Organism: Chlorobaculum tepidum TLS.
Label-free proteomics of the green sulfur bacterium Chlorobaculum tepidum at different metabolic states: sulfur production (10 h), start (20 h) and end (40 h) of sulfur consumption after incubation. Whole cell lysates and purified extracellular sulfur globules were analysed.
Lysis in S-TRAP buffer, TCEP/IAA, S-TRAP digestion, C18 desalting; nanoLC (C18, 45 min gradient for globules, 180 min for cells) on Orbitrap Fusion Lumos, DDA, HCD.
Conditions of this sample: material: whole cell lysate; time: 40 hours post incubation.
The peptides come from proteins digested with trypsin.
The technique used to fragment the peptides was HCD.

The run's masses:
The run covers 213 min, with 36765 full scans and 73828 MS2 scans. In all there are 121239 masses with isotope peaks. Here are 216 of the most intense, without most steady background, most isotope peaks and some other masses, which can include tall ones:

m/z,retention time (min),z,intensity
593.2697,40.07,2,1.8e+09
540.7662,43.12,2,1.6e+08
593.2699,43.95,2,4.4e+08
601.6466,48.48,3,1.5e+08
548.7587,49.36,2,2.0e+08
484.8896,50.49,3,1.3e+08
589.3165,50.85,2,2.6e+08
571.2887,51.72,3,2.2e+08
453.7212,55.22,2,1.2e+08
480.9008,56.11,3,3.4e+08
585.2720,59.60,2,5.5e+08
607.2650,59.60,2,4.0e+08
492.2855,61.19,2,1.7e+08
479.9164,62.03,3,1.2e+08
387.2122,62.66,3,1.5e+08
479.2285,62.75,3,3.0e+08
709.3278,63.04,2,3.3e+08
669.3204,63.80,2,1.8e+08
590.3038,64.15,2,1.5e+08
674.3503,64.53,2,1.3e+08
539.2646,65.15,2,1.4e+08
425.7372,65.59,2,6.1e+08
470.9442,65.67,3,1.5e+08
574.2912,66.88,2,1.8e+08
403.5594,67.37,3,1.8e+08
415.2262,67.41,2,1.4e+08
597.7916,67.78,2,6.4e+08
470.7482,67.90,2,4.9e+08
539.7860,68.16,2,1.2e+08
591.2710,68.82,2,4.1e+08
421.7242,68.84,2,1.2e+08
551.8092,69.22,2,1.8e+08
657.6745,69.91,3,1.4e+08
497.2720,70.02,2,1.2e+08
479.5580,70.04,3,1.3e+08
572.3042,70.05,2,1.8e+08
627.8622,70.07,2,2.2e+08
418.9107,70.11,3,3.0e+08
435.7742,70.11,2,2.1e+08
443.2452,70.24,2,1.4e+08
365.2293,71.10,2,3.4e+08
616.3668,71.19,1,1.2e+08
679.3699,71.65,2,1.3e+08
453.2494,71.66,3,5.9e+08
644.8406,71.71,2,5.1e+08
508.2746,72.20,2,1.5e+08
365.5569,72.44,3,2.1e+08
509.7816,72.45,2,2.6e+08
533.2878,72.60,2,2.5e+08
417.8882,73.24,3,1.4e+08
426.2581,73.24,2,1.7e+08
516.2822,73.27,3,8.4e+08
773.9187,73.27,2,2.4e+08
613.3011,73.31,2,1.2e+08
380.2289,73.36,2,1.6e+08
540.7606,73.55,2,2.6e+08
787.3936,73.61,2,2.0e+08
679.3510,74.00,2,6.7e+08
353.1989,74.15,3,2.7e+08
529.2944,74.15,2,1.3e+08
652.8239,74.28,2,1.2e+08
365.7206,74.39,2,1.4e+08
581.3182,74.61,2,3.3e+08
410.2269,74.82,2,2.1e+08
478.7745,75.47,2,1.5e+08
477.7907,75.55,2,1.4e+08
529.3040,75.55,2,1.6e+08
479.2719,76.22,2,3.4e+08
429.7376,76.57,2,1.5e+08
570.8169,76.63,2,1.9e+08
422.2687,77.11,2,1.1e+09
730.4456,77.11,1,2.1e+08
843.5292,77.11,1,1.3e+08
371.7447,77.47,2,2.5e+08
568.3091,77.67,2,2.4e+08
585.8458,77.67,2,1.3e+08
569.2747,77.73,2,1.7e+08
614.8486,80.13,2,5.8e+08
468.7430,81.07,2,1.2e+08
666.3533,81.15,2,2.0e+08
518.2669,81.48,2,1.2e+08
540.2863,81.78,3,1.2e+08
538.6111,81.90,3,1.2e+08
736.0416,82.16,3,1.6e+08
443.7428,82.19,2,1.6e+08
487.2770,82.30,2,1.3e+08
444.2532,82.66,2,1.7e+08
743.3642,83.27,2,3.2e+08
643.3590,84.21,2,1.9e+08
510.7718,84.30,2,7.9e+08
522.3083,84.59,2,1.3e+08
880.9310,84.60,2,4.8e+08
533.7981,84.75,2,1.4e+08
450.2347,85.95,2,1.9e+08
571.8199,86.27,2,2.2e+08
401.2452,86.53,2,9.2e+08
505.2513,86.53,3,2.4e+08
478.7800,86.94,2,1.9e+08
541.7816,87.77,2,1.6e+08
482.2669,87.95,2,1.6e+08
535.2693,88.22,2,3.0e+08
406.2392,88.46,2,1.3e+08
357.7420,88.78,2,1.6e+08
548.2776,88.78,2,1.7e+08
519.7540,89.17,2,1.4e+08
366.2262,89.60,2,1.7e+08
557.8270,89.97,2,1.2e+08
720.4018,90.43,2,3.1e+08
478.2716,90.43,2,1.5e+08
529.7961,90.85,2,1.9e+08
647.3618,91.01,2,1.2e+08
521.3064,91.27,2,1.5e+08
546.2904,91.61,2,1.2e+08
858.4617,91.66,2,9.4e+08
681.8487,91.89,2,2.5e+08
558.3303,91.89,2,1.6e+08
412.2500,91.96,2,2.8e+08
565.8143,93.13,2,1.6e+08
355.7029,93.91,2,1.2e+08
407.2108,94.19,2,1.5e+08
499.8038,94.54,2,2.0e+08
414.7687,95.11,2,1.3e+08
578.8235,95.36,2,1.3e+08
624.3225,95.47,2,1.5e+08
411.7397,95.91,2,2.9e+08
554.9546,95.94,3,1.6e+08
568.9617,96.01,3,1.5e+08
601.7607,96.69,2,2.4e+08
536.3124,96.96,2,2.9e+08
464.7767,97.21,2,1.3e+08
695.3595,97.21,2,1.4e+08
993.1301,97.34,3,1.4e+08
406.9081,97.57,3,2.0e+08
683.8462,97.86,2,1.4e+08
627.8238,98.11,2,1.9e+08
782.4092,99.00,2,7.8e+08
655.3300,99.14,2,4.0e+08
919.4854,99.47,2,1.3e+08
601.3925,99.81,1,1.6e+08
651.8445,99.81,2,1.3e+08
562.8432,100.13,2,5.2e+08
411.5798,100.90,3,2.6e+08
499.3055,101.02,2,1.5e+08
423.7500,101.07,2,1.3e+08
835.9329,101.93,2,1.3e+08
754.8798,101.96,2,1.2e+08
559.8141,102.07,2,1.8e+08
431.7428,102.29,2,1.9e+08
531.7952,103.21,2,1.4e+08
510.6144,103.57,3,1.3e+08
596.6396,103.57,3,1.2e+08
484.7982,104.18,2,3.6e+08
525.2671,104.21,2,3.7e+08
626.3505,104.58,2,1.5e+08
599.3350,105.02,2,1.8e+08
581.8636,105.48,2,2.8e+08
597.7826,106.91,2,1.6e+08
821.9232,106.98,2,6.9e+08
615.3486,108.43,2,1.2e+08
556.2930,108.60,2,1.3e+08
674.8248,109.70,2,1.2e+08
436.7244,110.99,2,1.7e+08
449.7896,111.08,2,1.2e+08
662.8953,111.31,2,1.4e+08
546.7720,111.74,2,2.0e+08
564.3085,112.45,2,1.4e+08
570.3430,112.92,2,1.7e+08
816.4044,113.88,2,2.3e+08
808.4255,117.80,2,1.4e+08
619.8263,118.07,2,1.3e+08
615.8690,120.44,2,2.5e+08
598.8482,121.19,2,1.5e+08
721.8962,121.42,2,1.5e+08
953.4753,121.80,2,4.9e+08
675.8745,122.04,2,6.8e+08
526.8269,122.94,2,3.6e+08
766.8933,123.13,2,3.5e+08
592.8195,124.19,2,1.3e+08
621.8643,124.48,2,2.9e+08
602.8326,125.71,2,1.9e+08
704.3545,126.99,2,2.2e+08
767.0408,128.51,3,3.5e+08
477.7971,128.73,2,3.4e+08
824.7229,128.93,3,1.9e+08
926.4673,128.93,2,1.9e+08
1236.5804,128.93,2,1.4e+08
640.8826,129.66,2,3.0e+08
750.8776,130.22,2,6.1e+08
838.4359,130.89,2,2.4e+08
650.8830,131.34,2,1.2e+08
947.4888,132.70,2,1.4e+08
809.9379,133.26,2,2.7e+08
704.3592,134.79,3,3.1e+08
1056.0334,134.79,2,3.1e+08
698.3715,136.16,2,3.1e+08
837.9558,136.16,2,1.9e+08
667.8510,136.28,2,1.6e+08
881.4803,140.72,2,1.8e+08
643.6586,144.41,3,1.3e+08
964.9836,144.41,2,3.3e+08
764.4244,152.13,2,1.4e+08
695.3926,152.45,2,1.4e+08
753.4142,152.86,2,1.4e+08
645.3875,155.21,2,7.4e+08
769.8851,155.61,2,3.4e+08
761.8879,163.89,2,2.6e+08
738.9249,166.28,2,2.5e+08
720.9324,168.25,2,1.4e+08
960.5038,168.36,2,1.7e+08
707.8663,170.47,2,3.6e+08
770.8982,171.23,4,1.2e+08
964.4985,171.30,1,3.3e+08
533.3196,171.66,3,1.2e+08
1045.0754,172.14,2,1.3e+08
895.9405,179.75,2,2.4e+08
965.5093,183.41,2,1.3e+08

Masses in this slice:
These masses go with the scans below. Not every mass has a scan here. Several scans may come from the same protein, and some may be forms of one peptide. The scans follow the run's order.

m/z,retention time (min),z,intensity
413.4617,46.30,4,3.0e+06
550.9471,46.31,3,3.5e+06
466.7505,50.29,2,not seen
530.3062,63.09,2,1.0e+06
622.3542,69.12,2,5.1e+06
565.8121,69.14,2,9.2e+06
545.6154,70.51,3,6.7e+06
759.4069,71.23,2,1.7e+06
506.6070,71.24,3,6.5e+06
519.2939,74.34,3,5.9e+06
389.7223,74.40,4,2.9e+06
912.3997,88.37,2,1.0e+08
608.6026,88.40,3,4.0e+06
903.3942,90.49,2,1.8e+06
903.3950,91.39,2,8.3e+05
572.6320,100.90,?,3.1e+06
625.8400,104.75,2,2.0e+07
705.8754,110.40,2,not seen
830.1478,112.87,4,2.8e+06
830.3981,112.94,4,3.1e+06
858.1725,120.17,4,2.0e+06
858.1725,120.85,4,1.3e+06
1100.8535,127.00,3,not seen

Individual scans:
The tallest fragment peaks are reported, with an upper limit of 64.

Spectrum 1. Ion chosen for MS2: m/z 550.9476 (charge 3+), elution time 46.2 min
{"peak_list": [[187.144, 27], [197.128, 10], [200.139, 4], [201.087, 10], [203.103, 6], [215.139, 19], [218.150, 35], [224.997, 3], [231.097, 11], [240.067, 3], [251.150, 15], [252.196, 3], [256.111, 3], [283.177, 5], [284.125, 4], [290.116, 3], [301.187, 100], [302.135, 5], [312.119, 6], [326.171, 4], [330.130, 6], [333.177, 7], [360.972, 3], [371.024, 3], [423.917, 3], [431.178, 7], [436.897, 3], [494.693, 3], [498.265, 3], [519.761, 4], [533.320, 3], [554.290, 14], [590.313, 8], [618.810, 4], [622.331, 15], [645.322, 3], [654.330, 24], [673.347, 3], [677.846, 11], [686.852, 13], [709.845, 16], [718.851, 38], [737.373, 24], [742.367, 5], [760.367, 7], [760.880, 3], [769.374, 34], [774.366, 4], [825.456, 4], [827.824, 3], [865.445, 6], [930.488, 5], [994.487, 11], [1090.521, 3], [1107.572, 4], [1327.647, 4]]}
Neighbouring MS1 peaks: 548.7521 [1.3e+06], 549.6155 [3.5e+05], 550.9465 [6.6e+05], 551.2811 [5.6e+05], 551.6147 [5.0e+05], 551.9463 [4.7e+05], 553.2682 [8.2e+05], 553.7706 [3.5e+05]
Proposed sequence: LTEAEIEKM(+15.99)KEDAK (confidence 0.99)
Source protein: Chaperone protein DnaK (dnaK, Q8KEP3)
Peaks accounted for:
  718.851 y12++
  218.150 y2
  769.374 y13++
  187.144 a2
  654.330 y11++
  737.373 y13-CH4SO++
  215.139 b2
  709.845 y12-H2O++
  622.331 y11-CH4SO++
  554.290 y9++
  686.852 y12-CH4SO++
  994.487 y8
  231.097 internal-TE
  197.128 b2-H2O
  201.087 internal-EA
  590.313 y5
  333.177 y3
  431.178 internal-TEAE
  760.367 y13-H2O++
  865.445 y7
  203.103 internal-TE-CO
  330.130 internal-EAE
  312.119 internal-EAE-H2O
  302.135 internal-TEA
  930.488 y8-CH4SO
  200.139 y2-H2O
  1107.572 y9
  326.171 b3-H2O
  618.810 y10++
  284.125 internal-TEA-H2O
  673.347 y6-CH4SO
  645.322 y11-H2O++

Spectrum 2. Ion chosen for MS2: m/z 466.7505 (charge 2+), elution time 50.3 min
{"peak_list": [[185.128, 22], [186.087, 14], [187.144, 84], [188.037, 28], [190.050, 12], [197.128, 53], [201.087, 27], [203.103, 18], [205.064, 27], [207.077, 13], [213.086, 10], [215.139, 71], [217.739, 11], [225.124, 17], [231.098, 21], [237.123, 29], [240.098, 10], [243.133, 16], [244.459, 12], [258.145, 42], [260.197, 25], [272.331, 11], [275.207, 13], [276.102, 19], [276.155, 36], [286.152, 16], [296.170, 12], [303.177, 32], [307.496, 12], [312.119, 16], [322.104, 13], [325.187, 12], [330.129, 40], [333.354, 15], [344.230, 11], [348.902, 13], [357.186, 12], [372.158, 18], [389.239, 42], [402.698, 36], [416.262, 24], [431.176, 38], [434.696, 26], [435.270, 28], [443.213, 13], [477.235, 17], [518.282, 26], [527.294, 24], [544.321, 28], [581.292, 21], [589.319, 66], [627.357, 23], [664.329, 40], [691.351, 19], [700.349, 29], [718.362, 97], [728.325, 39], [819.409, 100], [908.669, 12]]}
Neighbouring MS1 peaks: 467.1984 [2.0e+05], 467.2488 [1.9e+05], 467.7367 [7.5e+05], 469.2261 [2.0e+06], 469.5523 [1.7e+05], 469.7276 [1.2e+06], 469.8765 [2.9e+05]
Against scan 1, this peptide measures about 718.33 Da lighter. Recurring here: that scan's b2. Moved by the same mass: scan 1's y8 to 276.155 (y2 here), y9 to 389.239 (y3 here).
Proposed sequence: LTEAEIEK (confidence 0.99)
Source protein: Chaperone protein DnaK (dnaK, Q8KEP3)
Peaks accounted for:
  819.409 y7
  718.362 y6
  187.144 a2
  215.139 b2
  589.319 y5
  197.128 b2-H2O
  389.239 y3
  258.145 y2-H2O
  330.129 internal-EAE
  431.176 internal-TEAE
  276.155 y2
  700.349 y6-H2O
  201.087 internal-EA
  518.282 y4
  231.098 internal-TE
  203.103 internal-TE-CO
  225.124 internal-EI-H2O
  312.119 internal-EAE-H2O
  243.133 internal-EI
  443.213 internal-EAEI
  213.086 internal-TE-H2O

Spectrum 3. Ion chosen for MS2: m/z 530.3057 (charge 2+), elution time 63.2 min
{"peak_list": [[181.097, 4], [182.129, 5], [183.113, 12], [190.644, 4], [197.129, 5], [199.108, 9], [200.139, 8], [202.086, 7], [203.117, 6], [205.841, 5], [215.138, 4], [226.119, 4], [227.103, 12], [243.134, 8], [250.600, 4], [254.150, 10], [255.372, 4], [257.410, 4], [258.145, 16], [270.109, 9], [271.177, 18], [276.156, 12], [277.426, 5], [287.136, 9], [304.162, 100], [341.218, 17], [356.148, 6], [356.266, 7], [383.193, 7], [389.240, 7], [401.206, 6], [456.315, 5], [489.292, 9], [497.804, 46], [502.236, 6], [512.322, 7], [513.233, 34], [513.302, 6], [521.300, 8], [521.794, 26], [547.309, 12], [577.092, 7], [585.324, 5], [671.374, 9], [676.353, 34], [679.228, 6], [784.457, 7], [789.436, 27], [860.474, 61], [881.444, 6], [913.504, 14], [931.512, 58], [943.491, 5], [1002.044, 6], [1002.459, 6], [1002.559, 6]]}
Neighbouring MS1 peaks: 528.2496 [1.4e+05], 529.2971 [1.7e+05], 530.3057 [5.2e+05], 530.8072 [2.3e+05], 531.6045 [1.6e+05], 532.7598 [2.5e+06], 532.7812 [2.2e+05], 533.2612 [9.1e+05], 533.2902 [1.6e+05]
Proposed sequence: KAAIESALEK (confidence 0.99)
Source protein: Chaperone protein DnaK (dnaK, Q8KEP3)
Peaks accounted for:
  860.474 y8
  931.512 y9
  676.353 y6
  789.436 y7
  521.794 p-NH3++
  271.177 b3
  258.145 y2-H2O
  913.504 b9
  183.113 b2-NH3
  547.309 y5
  276.156 y2
  254.150 b3-NH3
  671.374 b7
  200.139 b2
  521.300 p-H2O++
  243.134 internal-IE
  784.457 b8
  389.240 y3
  513.302 b5
  401.206 internal-AIES
  182.129 b2-H2O
  215.138 internal-IE-CO

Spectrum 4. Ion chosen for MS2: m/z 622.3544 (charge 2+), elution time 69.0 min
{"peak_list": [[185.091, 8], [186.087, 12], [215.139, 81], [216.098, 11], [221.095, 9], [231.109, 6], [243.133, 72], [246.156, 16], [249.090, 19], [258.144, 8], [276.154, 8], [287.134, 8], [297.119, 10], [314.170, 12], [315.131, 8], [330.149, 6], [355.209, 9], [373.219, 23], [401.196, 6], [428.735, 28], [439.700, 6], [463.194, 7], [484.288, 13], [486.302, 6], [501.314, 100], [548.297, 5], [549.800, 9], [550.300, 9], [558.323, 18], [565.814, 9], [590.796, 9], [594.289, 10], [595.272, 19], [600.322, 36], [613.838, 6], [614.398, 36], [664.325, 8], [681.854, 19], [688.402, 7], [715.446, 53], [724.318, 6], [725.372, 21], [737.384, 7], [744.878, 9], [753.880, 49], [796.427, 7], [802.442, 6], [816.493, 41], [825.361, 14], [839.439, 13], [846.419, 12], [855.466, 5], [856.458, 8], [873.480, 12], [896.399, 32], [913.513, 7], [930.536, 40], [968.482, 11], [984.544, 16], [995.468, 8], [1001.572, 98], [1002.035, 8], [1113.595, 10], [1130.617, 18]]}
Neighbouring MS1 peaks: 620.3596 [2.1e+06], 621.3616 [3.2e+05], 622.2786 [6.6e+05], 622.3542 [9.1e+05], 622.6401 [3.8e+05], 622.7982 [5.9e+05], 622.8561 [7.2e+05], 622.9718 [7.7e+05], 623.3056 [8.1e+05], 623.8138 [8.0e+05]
Proposed sequence: IEANTTIPTRK (confidence 0.99)
Source protein: Chaperone protein DnaK (dnaK, Q8KEP3)
Peaks accounted for:
  501.314 y4
  1001.572 y9
  215.139 a2
  243.133 b2
  715.446 y6
  816.493 y7
  930.536 y8
  614.398 y5
  1130.617 y10
  984.544 y9-NH3
  484.288 y4-NH3
  186.087 internal-AN
  314.170 b3
  216.098 internal-NT
  297.119 internal-EAN-H2O
  1113.595 y10-NH3
  565.814 y10++
  355.209 internal-PTR
  315.131 internal-EAN
  287.134 internal-ANT
  913.513 y8-NH3
  613.838 p-NH3++

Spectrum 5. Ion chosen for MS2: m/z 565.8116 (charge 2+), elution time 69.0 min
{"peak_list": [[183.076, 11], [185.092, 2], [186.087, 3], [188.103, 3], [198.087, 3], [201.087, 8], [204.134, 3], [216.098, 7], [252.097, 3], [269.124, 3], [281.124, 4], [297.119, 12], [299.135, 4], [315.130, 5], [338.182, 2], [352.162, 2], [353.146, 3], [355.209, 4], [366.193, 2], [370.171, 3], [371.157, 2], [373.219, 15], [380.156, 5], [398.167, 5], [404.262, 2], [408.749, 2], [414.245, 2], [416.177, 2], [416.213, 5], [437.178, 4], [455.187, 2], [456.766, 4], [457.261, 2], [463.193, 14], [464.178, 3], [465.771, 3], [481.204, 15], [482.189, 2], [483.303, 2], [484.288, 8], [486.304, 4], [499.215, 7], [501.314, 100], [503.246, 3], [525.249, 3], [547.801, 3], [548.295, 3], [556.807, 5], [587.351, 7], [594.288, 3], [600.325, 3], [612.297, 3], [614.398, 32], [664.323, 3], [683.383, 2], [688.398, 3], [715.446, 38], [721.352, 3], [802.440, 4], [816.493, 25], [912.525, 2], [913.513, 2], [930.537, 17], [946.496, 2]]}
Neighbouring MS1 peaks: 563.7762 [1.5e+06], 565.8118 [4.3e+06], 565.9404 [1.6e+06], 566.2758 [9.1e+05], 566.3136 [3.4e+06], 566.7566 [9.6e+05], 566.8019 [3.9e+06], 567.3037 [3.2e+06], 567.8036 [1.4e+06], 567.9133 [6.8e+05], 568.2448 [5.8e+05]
Relative to scan 4, the neutral mass is about 113.09 Da lighter. The two peak together, so the shorter may have broken off the longer in the ion source. Recurring here: that scan's y4, y5, y6, y7 and y8. Shifted by that mass: scan 4's b3 to 201.087 (b2 here).
Proposed sequence: EANTTIPTRK (confidence 0.99)
Source protein: Chaperone protein DnaK (dnaK, Q8KEP3)
Peaks accounted for:
  501.314 y4
  715.446 y6
  614.398 y5
  816.493 y7
  930.537 y8
  297.119 b3-H2O
  183.076 b2-H2O
  201.087 b2
  484.288 y4-NH3
  216.098 internal-NT
  499.215 b5-H2O
  398.167 b4-H2O
  556.807 p-H2O++
  315.130 b3
  456.766 y8-H2O++
  355.209 internal-PTR
  198.087 internal-NT-H2O
  188.103 internal-NT-CO
  465.771 y8++
  612.297 b6-H2O
  186.087 internal-AN
  913.513 y8-NH3
  416.177 b4
  483.303 y4-H2O
  404.262 y3
  457.261 y8-NH3++
  912.525 y8-H2O
  408.749 y7++

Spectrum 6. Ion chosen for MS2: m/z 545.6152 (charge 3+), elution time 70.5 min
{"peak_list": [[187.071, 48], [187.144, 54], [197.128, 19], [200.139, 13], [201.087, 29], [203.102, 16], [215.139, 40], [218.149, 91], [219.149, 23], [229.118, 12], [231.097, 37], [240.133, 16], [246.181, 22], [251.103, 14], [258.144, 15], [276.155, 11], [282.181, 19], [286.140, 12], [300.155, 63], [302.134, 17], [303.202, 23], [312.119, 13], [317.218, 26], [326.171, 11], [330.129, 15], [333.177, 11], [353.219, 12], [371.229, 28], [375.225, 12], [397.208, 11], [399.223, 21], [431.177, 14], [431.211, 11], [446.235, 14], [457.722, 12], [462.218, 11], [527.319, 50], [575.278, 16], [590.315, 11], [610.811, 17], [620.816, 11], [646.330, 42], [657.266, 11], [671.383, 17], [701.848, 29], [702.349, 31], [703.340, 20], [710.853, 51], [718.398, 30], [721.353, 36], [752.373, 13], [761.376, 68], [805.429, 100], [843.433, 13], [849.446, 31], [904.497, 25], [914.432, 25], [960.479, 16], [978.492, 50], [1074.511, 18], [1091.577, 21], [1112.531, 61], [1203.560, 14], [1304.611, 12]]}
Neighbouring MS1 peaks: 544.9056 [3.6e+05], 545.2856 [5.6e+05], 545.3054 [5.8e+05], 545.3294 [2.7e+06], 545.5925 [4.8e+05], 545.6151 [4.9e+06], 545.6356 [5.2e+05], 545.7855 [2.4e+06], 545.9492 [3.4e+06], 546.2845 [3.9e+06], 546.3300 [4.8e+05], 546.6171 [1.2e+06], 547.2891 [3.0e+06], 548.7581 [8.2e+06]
Against scan 1, this peptide measures about 16.00 Da lighter. Shared peaks include scan 1's b2, y2, y3 and y5. Shifted by that mass, divided by the ion's charge: that scan's y7 to 849.446, y8 to 978.492, y9 to 1091.577, y10++ to 610.811, y11++ to 646.330.
Proposed sequence: LTEAEIEKMKEDAK (confidence 0.99)
Source protein: Chaperone protein DnaK (dnaK, Q8KEP3)
Peaks accounted for:
  218.149 y2
  761.376 y13++
  187.144 a2
  710.853 y12++
  978.492 y8
  646.330 y11++
  215.139 b2
  231.097 internal-TE
  721.353 y6
  849.446 y7
  702.349 y12-H2O++ iso1
  701.848 y12-H2O++
  201.087 internal-EA
  371.229 internal-IEK
  1091.577 y9
  703.340 y6-H2O
  197.128 b2-H2O
  302.134 internal-TEA
  610.811 y10++
  240.133 internal-EK-H2O
  203.102 internal-TE-CO
  960.479 y8-H2O
  258.144 internal-EK
  330.129 internal-EAE
  431.177 internal-TEAE
  752.373 y13-H2O++
  312.119 internal-EAE-H2O
  200.139 y2-H2O
  353.219 internal-IEK-H2O
  326.171 b3-H2O
  462.218 y4
  397.208 b4-H2O
  333.177 y3
  590.315 y5
Probable co-eluting peptide: DAVSTELVEK, charge 2, m/z 545.79; its peaks: b2 187.071, y2 276.155, b3 286.140, y3 375.225, y6 718.398, y7 805.429, y8 904.497

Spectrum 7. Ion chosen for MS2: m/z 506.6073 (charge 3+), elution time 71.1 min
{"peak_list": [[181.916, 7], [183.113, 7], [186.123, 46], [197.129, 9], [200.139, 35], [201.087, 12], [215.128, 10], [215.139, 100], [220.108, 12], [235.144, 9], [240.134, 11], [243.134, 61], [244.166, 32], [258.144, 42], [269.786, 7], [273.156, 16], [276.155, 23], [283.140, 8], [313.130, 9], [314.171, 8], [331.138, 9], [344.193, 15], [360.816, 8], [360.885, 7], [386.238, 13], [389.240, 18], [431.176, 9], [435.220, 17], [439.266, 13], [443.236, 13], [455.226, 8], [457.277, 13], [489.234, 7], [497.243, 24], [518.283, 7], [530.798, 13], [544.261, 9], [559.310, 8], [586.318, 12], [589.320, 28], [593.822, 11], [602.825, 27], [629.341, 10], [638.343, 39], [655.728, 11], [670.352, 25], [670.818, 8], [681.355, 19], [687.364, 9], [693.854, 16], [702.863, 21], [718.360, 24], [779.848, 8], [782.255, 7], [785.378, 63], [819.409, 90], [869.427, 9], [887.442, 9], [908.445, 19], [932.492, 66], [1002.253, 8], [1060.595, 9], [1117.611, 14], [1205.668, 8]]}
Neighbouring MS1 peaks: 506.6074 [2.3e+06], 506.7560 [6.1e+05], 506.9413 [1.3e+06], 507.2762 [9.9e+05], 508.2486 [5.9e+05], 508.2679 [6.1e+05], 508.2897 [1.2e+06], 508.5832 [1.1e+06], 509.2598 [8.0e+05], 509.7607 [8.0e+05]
Relative to scan 2, the neutral mass is about 585.31 Da heavier. Shared peaks include scan 2's y2, y3, y4, y5, y6 and y7.
Proposed sequence: IEASGKLTEAEIEK (confidence 0.99)
Source protein: Chaperone protein DnaK (dnaK, Q8KEP3)
Peaks accounted for:
  215.139 a2
  819.409 y7
  932.492 y8
  243.134 b2
  186.123 internal-GK
  258.144 y2-H2O
  638.343 y12++
  589.320 y5
  602.825 y11++
  718.360 y6
  276.155 y2
  702.863 y13++
  389.240 y3
  273.156 internal-SGK
  693.854 y13-H2O++
  344.193 internal-ASGK
  1117.611 y10
  530.798 y9++
  386.238 internal-SGKL
  201.087 internal-EA
  586.318 b6
  593.822 y11-H2O++
  629.341 y12-H2O++
  1060.595 y9
  431.176 internal-TEAE
  314.171 b3
  559.310 y10++
  518.283 y4

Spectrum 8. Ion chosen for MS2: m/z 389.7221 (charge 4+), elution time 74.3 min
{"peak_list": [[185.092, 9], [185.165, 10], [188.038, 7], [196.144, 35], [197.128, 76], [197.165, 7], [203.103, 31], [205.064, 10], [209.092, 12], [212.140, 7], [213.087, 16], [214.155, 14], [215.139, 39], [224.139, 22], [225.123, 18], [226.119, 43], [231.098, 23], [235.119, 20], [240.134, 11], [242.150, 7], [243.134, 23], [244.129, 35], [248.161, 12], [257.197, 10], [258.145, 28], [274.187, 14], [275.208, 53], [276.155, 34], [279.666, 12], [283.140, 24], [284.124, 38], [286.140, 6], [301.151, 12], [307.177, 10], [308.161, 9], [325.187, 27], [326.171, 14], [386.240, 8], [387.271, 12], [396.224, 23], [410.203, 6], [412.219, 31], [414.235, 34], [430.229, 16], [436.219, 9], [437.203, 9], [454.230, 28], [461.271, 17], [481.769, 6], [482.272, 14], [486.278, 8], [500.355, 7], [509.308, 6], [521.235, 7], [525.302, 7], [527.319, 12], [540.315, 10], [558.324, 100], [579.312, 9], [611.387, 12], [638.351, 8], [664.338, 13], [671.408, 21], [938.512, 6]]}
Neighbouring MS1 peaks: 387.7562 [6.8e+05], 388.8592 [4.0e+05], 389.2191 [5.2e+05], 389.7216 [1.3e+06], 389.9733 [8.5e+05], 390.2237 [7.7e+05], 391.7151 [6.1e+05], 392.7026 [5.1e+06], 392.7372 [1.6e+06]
Proposed sequence: QLTELGDKLPADKK (confidence 0.90)
Source protein: Chaperone protein DnaK (dnaK, Q8KEP3)
Peaks accounted for:
  558.324 y5
  275.208 y2
  284.124 internal-PAD
  414.235 internal-LGDK
  412.219 internal-PADK
  454.230 b4-H2O
  325.187 b3-H2O
  224.139 b2-H2O
  671.408 y6
  225.123 b2-NH3
  461.271 y4
  214.155 a2
  326.171 b3-NH3
  279.666 y5++
  301.151 internal-GDK
  257.197 y2-H2O
  540.315 y5-H2O
  486.278 y9++
  242.150 b2
  286.140 internal-LGD

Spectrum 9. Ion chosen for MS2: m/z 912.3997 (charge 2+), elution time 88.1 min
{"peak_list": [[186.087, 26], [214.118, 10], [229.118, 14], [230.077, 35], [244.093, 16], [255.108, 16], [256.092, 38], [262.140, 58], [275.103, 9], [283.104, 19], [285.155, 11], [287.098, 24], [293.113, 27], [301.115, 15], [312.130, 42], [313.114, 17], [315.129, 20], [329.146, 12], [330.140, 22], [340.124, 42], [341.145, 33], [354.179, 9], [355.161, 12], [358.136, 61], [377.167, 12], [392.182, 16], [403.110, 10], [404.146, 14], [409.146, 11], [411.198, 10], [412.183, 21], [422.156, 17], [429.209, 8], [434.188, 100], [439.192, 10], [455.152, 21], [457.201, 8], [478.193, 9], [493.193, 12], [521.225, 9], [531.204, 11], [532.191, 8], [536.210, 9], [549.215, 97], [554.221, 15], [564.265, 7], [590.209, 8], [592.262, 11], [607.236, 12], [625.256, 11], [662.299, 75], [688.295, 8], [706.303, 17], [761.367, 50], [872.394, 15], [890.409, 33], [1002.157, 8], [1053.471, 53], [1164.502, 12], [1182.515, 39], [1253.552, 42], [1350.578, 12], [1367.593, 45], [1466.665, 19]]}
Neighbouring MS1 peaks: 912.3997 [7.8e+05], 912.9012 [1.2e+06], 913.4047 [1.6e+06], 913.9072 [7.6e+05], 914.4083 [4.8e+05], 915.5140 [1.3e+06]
Proposed sequence: GGDGAVNAEYEVIDGDDK (confidence 0.99)
Source protein: Chaperone protein DnaK (dnaK, Q8KEP3)
Peaks accounted for:
  434.188 y4
  549.215 y5
  662.299 y6
  358.136 b5
  262.140 y2
  1053.471 y9
  761.367 y7
  1367.593 y12
  1253.552 y11
  340.124 b5-H2O
  1182.515 y10
  230.077 b3
  890.409 y8
  293.113 internal-EY
  186.087 internal-NA
  287.098 b4
  330.140 a5
  315.129 internal-NAE
  1466.665 y13
  422.156 internal-EYE
  244.093 internal-DGA
  392.182 internal-YEV
  554.221 b7-NH3
  872.394 y8-H2O
  301.115 internal-GDGA
  404.146 internal-EYE-H2O
  229.118 internal-EV
  1164.502 y10-H2O
  377.167 y3
  1350.578 y12-NH3
  493.193 internal-AEYE
  285.155 internal-AVN
  531.204 y5-H2O
  625.256 b8-NH3
  403.110 internal-DGDD
  214.118 internal-VN
  439.192 b6-H2O
  521.225 internal-EYEV
  275.103 internal-EY-H2O
  478.193 internal-NAEY
  457.201 b6
  429.209 a6
  532.191 y5-NH3

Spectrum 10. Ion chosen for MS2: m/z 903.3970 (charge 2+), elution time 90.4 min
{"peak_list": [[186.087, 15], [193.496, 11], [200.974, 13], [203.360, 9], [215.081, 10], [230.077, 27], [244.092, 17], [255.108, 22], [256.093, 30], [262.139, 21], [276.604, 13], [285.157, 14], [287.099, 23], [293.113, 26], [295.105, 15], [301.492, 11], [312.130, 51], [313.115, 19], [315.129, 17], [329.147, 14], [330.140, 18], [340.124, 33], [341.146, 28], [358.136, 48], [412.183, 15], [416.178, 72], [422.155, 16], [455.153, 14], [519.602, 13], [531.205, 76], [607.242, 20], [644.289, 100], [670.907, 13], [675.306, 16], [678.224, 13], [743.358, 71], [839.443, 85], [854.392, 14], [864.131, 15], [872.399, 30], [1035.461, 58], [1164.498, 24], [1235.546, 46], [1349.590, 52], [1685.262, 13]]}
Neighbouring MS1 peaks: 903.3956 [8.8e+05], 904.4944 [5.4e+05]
Relative to scan 9, the neutral mass is about 18.01 Da lighter. Shared peaks include scan 9's b3, b4, b5 and y2. Shifted by that mass: that scan's y4 to 416.178, y5 to 531.205, y6 to 644.289, y7 to 743.358, y8 to 872.399.
Proposed sequence: GGDGAVNAEYEVIDGD(-18.01)DK (confidence 0.85)
Source protein: Chaperone protein DnaK (dnaK, Q8KEP3)
Peaks accounted for:
  644.289 y6
  531.205 y5
  416.178 y4
  743.358 y7
  1035.461 y9
  1349.590 y12
  358.136 b5
  1235.546 y11
  340.124 b5-H2O
  872.399 y8
  341.146 y3-H2O
  230.077 b3
  293.113 internal-EY
  1164.498 y10
  287.099 b4
  262.139 y2
  330.140 a5
  244.092 internal-DGA
  315.129 internal-NAE
  422.155 internal-EYE
  186.087 internal-NA
  285.157 internal-AVN
  854.392 y8-H2O

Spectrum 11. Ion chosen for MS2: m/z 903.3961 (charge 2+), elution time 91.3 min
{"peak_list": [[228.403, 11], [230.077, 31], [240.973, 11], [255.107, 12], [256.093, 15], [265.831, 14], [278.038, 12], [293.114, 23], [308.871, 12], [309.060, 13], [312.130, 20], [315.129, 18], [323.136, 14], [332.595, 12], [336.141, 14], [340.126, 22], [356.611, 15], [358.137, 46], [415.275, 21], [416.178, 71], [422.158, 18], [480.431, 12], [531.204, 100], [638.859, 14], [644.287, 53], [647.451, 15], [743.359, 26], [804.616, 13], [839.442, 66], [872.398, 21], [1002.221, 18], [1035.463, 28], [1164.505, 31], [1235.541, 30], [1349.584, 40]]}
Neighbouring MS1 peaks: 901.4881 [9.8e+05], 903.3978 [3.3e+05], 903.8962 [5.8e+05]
Proposed sequence: GGDGAVNAEYEVIDGD(-18.01)DK (confidence 0.45) or GGDGAVNAEYEVIDGDD(-18.01)K (confidence 0.45)
Same sequence; the site is what is uncertain.
Source protein: Chaperone protein DnaK (dnaK, Q8KEP3)
Peaks accounted for, assuming the first:
  531.204 y5
  416.178 y4
  644.287 y6
  358.137 b5
  1349.584 y12
  1164.505 y10
  230.077 b3
  1235.541 y11
  1035.463 y9
  743.359 y7
  293.114 internal-EY
  340.126 b5-H2O
  872.398 y8
  422.158 internal-EYE
  315.129 internal-NAE

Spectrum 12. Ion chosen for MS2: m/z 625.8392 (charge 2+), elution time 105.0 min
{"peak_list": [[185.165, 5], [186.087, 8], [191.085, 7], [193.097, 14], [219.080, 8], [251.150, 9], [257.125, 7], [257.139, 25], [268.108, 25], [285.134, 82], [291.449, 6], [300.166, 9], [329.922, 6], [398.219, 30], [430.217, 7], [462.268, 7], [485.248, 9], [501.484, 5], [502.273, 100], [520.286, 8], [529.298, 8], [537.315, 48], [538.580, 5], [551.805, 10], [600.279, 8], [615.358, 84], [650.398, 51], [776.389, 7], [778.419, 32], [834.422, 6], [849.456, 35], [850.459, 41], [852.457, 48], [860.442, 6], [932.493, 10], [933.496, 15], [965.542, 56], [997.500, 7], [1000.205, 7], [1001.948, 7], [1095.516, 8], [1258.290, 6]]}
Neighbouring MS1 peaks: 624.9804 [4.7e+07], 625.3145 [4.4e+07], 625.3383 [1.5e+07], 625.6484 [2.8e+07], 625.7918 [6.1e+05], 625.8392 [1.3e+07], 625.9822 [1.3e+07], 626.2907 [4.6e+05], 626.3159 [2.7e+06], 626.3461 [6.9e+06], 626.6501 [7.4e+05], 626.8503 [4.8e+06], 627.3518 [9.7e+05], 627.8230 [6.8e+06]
Proposed sequence: FHLSDIPPAPR selected as M+1 (confidence 0.99)
Source protein: Chaperone protein DnaK (dnaK, Q8KEP3)
Peaks accounted for:
  285.134 b2
  965.542 y9
  650.398 y6
  852.457 y8
  537.315 y5
  398.219 b3
  257.139 a2
  551.805 y10++
  485.248 b4
  251.150 internal-HL
  520.286 y5-NH3
  600.279 b5

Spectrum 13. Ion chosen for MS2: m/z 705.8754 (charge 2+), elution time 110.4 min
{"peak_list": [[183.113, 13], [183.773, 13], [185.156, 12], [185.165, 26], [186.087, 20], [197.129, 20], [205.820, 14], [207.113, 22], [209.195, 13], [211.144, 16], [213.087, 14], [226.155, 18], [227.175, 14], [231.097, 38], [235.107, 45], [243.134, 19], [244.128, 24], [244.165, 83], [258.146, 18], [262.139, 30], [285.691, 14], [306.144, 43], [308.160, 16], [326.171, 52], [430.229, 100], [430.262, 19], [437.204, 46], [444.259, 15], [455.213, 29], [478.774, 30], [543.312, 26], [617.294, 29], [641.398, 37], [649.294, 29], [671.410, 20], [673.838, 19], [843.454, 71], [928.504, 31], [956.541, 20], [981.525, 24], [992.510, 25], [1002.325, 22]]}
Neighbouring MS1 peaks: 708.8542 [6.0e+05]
Proposed sequence: (-17.03)-QLTELGDKLPADK (confidence 0.99)
Source protein: Chaperone protein DnaK (dnaK, Q8KEP3)
Peaks accounted for:
  430.229 y4
  843.454 y8
  326.171 b3
  437.204 b4-H2O
  231.097 internal-TE
  262.139 y2
  478.774 y9++
  455.213 b4
  543.312 y5
  244.128 y2-H2O
  981.525 b9
  207.113 b2-H2O
  197.129 a2
  671.410 y6
  956.541 y9
  243.134 internal-EL
  308.160 b3-H2O
  211.144 internal-LP
  213.087 internal-TE-H2O

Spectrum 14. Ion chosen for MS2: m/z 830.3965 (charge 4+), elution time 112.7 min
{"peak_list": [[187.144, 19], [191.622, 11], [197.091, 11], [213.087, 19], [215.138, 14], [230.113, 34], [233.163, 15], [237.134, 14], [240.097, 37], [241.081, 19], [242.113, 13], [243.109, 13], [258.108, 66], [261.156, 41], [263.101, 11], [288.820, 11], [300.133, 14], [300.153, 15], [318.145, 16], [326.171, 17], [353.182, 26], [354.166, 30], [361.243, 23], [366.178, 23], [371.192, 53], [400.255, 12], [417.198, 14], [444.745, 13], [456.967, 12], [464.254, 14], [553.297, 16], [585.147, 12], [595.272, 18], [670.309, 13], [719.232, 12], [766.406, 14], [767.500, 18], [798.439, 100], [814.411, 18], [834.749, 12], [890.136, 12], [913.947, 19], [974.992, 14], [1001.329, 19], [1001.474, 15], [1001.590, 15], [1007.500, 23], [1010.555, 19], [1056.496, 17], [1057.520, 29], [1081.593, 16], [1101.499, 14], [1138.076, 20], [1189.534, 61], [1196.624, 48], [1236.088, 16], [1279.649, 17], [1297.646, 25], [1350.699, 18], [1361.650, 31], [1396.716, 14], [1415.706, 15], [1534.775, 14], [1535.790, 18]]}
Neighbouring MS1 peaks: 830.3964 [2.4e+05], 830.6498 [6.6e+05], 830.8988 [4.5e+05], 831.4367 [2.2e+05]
Proposed sequence: QEIFSTAADNQTSVEVHVLQ(+0.98)GERPM(+15.99)ASDNK (confidence 0.15) or QEIFSTAADNQTSVEVHVLQGERPM(+15.99)ASDNK selected as M+1 (confidence 0.10) or QEIFSTAADN(+0.98)QTSVEVHVLQGERPM(+15.99)ASDNK (confidence 0.05)
Source protein: Chaperone protein DnaK (dnaK, Q8KEP3), if the peptide is right
Peaks accounted for, assuming the first:
  258.108 b2
  371.192 b3
  261.156 y2
  240.097 b2-H2O
  230.113 a2
  354.166 b3-NH3
  1057.520 y19++
  353.182 b3-H2O
  366.178 internal-EVH
  913.947 y16++
  241.081 b2-NH3
  1535.790 y14-CH4SO iso1
  1236.088 y22++
  417.198 internal-TSVE
  1534.775 y14-CH4SO

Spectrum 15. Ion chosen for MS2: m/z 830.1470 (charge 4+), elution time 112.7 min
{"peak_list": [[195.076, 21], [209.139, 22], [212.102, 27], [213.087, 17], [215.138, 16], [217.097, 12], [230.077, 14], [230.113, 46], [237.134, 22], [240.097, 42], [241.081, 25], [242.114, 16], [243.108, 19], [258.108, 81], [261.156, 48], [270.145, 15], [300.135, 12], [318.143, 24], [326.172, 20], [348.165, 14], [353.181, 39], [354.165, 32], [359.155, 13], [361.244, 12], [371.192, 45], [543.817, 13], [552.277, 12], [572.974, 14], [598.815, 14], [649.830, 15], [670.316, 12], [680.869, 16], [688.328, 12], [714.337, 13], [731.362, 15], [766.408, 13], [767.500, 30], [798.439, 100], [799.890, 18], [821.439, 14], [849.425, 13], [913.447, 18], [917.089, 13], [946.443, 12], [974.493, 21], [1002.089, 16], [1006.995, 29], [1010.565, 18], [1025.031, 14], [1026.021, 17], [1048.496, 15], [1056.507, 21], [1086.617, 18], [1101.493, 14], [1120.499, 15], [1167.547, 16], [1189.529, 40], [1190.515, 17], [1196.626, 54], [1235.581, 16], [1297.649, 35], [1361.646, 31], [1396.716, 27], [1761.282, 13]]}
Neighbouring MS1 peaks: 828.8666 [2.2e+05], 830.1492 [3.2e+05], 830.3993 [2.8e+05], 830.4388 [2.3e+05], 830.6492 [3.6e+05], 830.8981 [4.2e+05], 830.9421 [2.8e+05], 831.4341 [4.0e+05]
Proposed sequence: QEIFSTAADNQTSVEVHVLQGERPM(+15.99)ASDNK (confidence 0.60)
Source protein: Chaperone protein DnaK (dnaK, Q8KEP3), if the peptide is right
Peaks accounted for:
  258.108 b2
  261.156 y2
  230.113 a2
  371.192 b3
  240.097 b2-H2O
  353.181 b3-H2O
  1297.649 y12-CH4SO
  354.165 b3-NH3
  1361.646 y12
  1396.716 y13-CH4SO
  241.081 b2-NH3
  1056.507 y10-CH4SO
  913.447 y16++
  1235.581 y22++
  1048.496 y19-NH3++
  1120.499 y10
  714.337 y7-CH4SO
  359.155 y3-NH3
  688.328 b6-H2O

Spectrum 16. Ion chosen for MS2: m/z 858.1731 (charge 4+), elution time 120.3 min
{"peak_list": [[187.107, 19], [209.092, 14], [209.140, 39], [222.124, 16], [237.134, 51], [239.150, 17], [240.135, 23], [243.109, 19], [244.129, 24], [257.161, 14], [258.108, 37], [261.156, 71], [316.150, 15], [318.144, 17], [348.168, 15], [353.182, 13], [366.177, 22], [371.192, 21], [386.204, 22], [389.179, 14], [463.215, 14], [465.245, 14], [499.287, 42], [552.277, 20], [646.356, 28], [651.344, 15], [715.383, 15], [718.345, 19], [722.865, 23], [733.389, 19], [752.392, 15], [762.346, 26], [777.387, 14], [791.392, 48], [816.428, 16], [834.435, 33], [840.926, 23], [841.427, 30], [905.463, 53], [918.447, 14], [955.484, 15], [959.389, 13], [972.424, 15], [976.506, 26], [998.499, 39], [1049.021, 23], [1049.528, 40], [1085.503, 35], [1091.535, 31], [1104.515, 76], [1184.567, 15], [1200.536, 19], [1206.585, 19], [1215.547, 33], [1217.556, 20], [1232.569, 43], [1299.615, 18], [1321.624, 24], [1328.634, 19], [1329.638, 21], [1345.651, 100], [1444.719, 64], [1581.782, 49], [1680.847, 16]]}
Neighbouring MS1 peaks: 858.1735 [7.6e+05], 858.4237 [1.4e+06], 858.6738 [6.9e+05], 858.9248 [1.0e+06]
Proposed sequence: KQEIFSTAADNQTSVEVHVLQGERPMASDNK (confidence 0.99)
Source protein: Chaperone protein DnaK (dnaK, Q8KEP3)
Peaks accounted for:
  1345.651 y12
  1104.515 y10
  261.156 y2
  1444.719 y13
  237.134 internal-VH
  1581.782 y14
  791.392 y14++
  1232.569 y11
  499.287 b4
  1049.528 y19++ iso1
  209.140 internal-VH-CO
  998.499 y18++
  258.108 internal-QE
  1215.547 y11-NH3
  834.435 b7
  1091.535 b10
  841.427 y15++ iso1
  646.356 b5
  762.346 y7
  976.506 b9
  244.129 y2-NH3
  722.865 y13++
  840.926 y15++
  1049.021 y19++
  240.135 b2-NH3
  386.204 b3
  366.177 internal-EVH
  371.192 internal-QEI
  1329.638 y12-NH3 iso1
  187.107 internal-SV
  243.109 internal-NQ
  733.389 b6
  1328.634 y12-NH3
  239.150 b2-H2O
  816.428 b7-H2O
  1680.847 y15
  316.150 internal-SVE
  348.168 internal-EVH-H2O
  715.383 b6-H2O
  918.447 y8
  463.215 y4
  465.245 internal-VEVH
  257.161 b2
  353.182 internal-QEI-H2O

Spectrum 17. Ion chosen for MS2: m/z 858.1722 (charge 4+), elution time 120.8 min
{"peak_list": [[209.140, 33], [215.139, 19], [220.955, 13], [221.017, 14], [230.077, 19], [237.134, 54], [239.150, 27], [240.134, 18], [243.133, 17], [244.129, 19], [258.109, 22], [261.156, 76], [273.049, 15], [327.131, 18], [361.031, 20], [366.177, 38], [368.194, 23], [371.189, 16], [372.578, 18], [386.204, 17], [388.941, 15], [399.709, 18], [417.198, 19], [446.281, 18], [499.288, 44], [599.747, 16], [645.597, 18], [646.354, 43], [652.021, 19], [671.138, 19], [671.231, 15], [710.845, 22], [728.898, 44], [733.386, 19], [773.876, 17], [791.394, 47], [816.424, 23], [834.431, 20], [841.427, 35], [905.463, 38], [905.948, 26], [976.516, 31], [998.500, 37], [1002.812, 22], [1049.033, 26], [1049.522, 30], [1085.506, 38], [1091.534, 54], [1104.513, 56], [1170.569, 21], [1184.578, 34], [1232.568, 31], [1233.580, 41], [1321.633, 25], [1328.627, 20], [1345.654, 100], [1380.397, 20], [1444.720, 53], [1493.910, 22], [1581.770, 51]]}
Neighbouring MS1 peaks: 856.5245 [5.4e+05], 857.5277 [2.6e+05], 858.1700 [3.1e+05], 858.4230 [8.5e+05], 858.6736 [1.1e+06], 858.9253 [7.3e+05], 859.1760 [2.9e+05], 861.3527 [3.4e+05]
The same precursor as scan 16. Shared peaks include scan 16's y10, y11, y12, y13, y14, y14++, y18++ and y19++.
Proposed sequence: KQEIFSTAADNQTSVEVHVLQGERPMASDNK (confidence 0.99)
Source protein: Chaperone protein DnaK (dnaK, Q8KEP3)
Peaks accounted for:
  1345.654 y12
  261.156 y2
  1104.513 y10
  237.134 internal-VH
  1091.534 b10
  1444.720 y13
  1581.770 y14
  791.394 y14++
  499.288 b4
  646.354 b5
  1233.580 y11 iso1
  366.177 internal-EVH
  905.463 b8
  998.500 y18++
  209.140 internal-VH-CO
  976.516 b9
  1232.568 y11
  239.150 b2-H2O
  1049.033 y19++
  816.424 b7-H2O
  368.194 b3-H2O
  258.109 internal-QE
  834.431 b7
  1328.627 y12-NH3
  230.077 internal-DN
  417.198 internal-TSVE
  215.139 internal-EI-CO
  733.386 b6
  244.129 y2-NH3
  240.134 b2-NH3
  243.133 internal-EI
  386.204 b3

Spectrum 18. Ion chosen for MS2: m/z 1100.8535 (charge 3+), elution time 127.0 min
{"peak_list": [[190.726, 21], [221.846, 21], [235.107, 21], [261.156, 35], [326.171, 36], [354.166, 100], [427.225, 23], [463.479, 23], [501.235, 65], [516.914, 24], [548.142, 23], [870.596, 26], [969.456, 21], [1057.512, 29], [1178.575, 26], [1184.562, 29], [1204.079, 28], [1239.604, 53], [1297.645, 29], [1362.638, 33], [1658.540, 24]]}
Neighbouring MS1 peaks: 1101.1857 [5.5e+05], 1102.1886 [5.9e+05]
Proposed sequence: (-17.03)-QEIFSTAADNQTSVEVHVLQGERPM(+15.99)ASDNK (confidence 0.60)
Source protein: Chaperone protein DnaK (dnaK, Q8KEP3), if the peptide is right
Peaks accounted for:
  354.166 b3
  501.235 b4
  326.171 a3
  261.156 y2
  1297.645 y12-CH4SO
  1184.562 y11-CH4SO

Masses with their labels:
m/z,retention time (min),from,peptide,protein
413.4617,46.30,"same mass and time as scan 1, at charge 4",LTEAEIEKM(+15.99)KEDAK,dnaK
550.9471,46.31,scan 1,LTEAEIEKM(+15.99)KEDAK,dnaK
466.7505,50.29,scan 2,LTEAEIEK,dnaK
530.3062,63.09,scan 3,KAAIESALEK,dnaK
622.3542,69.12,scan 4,IEANTTIPTRK,dnaK
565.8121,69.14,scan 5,EANTTIPTRK,dnaK
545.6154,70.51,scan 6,LTEAEIEKMKEDAK,dnaK
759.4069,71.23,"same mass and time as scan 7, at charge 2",IEASGKLTEAEIEK,dnaK
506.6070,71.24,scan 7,IEASGKLTEAEIEK,dnaK
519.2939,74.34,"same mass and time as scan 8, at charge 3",QLTELGDKLPADKK,dnaK
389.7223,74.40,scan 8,QLTELGDKLPADKK,dnaK
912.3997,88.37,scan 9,GGDGAVNAEYEVIDGDDK,dnaK
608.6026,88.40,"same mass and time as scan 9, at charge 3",GGDGAVNAEYEVIDGDDK,dnaK
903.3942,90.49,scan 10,GGDGAVNAEYEVIDGD(-18.01)DK,dnaK
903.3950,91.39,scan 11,GGDGAVNAEYEVIDGD(-18.01)DK (site uncertain),dnaK
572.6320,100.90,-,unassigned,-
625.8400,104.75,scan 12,FHLSDIPPAPR selected as M+1,dnaK
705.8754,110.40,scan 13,(-17.03)-QLTELGDKLPADK,dnaK
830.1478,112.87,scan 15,QEIFSTAADNQTSVEVHVLQGERPM(+15.99)ASDNK (uncertain),"dnaK, if the peptide is right"
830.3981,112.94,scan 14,QEIFSTAADNQTSVEVHVLQ(+0.98)GERPM(+15.99)ASDNK (only a guess),"dnaK, if the peptide is right"
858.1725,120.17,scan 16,KQEIFSTAADNQTSVEVHVLQGERPMASDNK,dnaK
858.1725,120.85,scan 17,KQEIFSTAADNQTSVEVHVLQGERPMASDNK,dnaK
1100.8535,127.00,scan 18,(-17.03)-QEIFSTAADNQTSVEVHVLQGERPM(+15.99)ASDNK (uncertain),"dnaK, if the peptide is right"

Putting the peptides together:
- Scans 1, 2, 3, 4, 5, 6, 7, 8, 9, 10, 11, 12, 13, 16 and 17: 11 peptides of Chaperone protein DnaK (dnaK, Q8KEP3). These scans cover residues 405-445, 450-460, 494-513, 542-564 and 616-633 of its 633 residues. Scans 14, 15 and 18 may belong here too.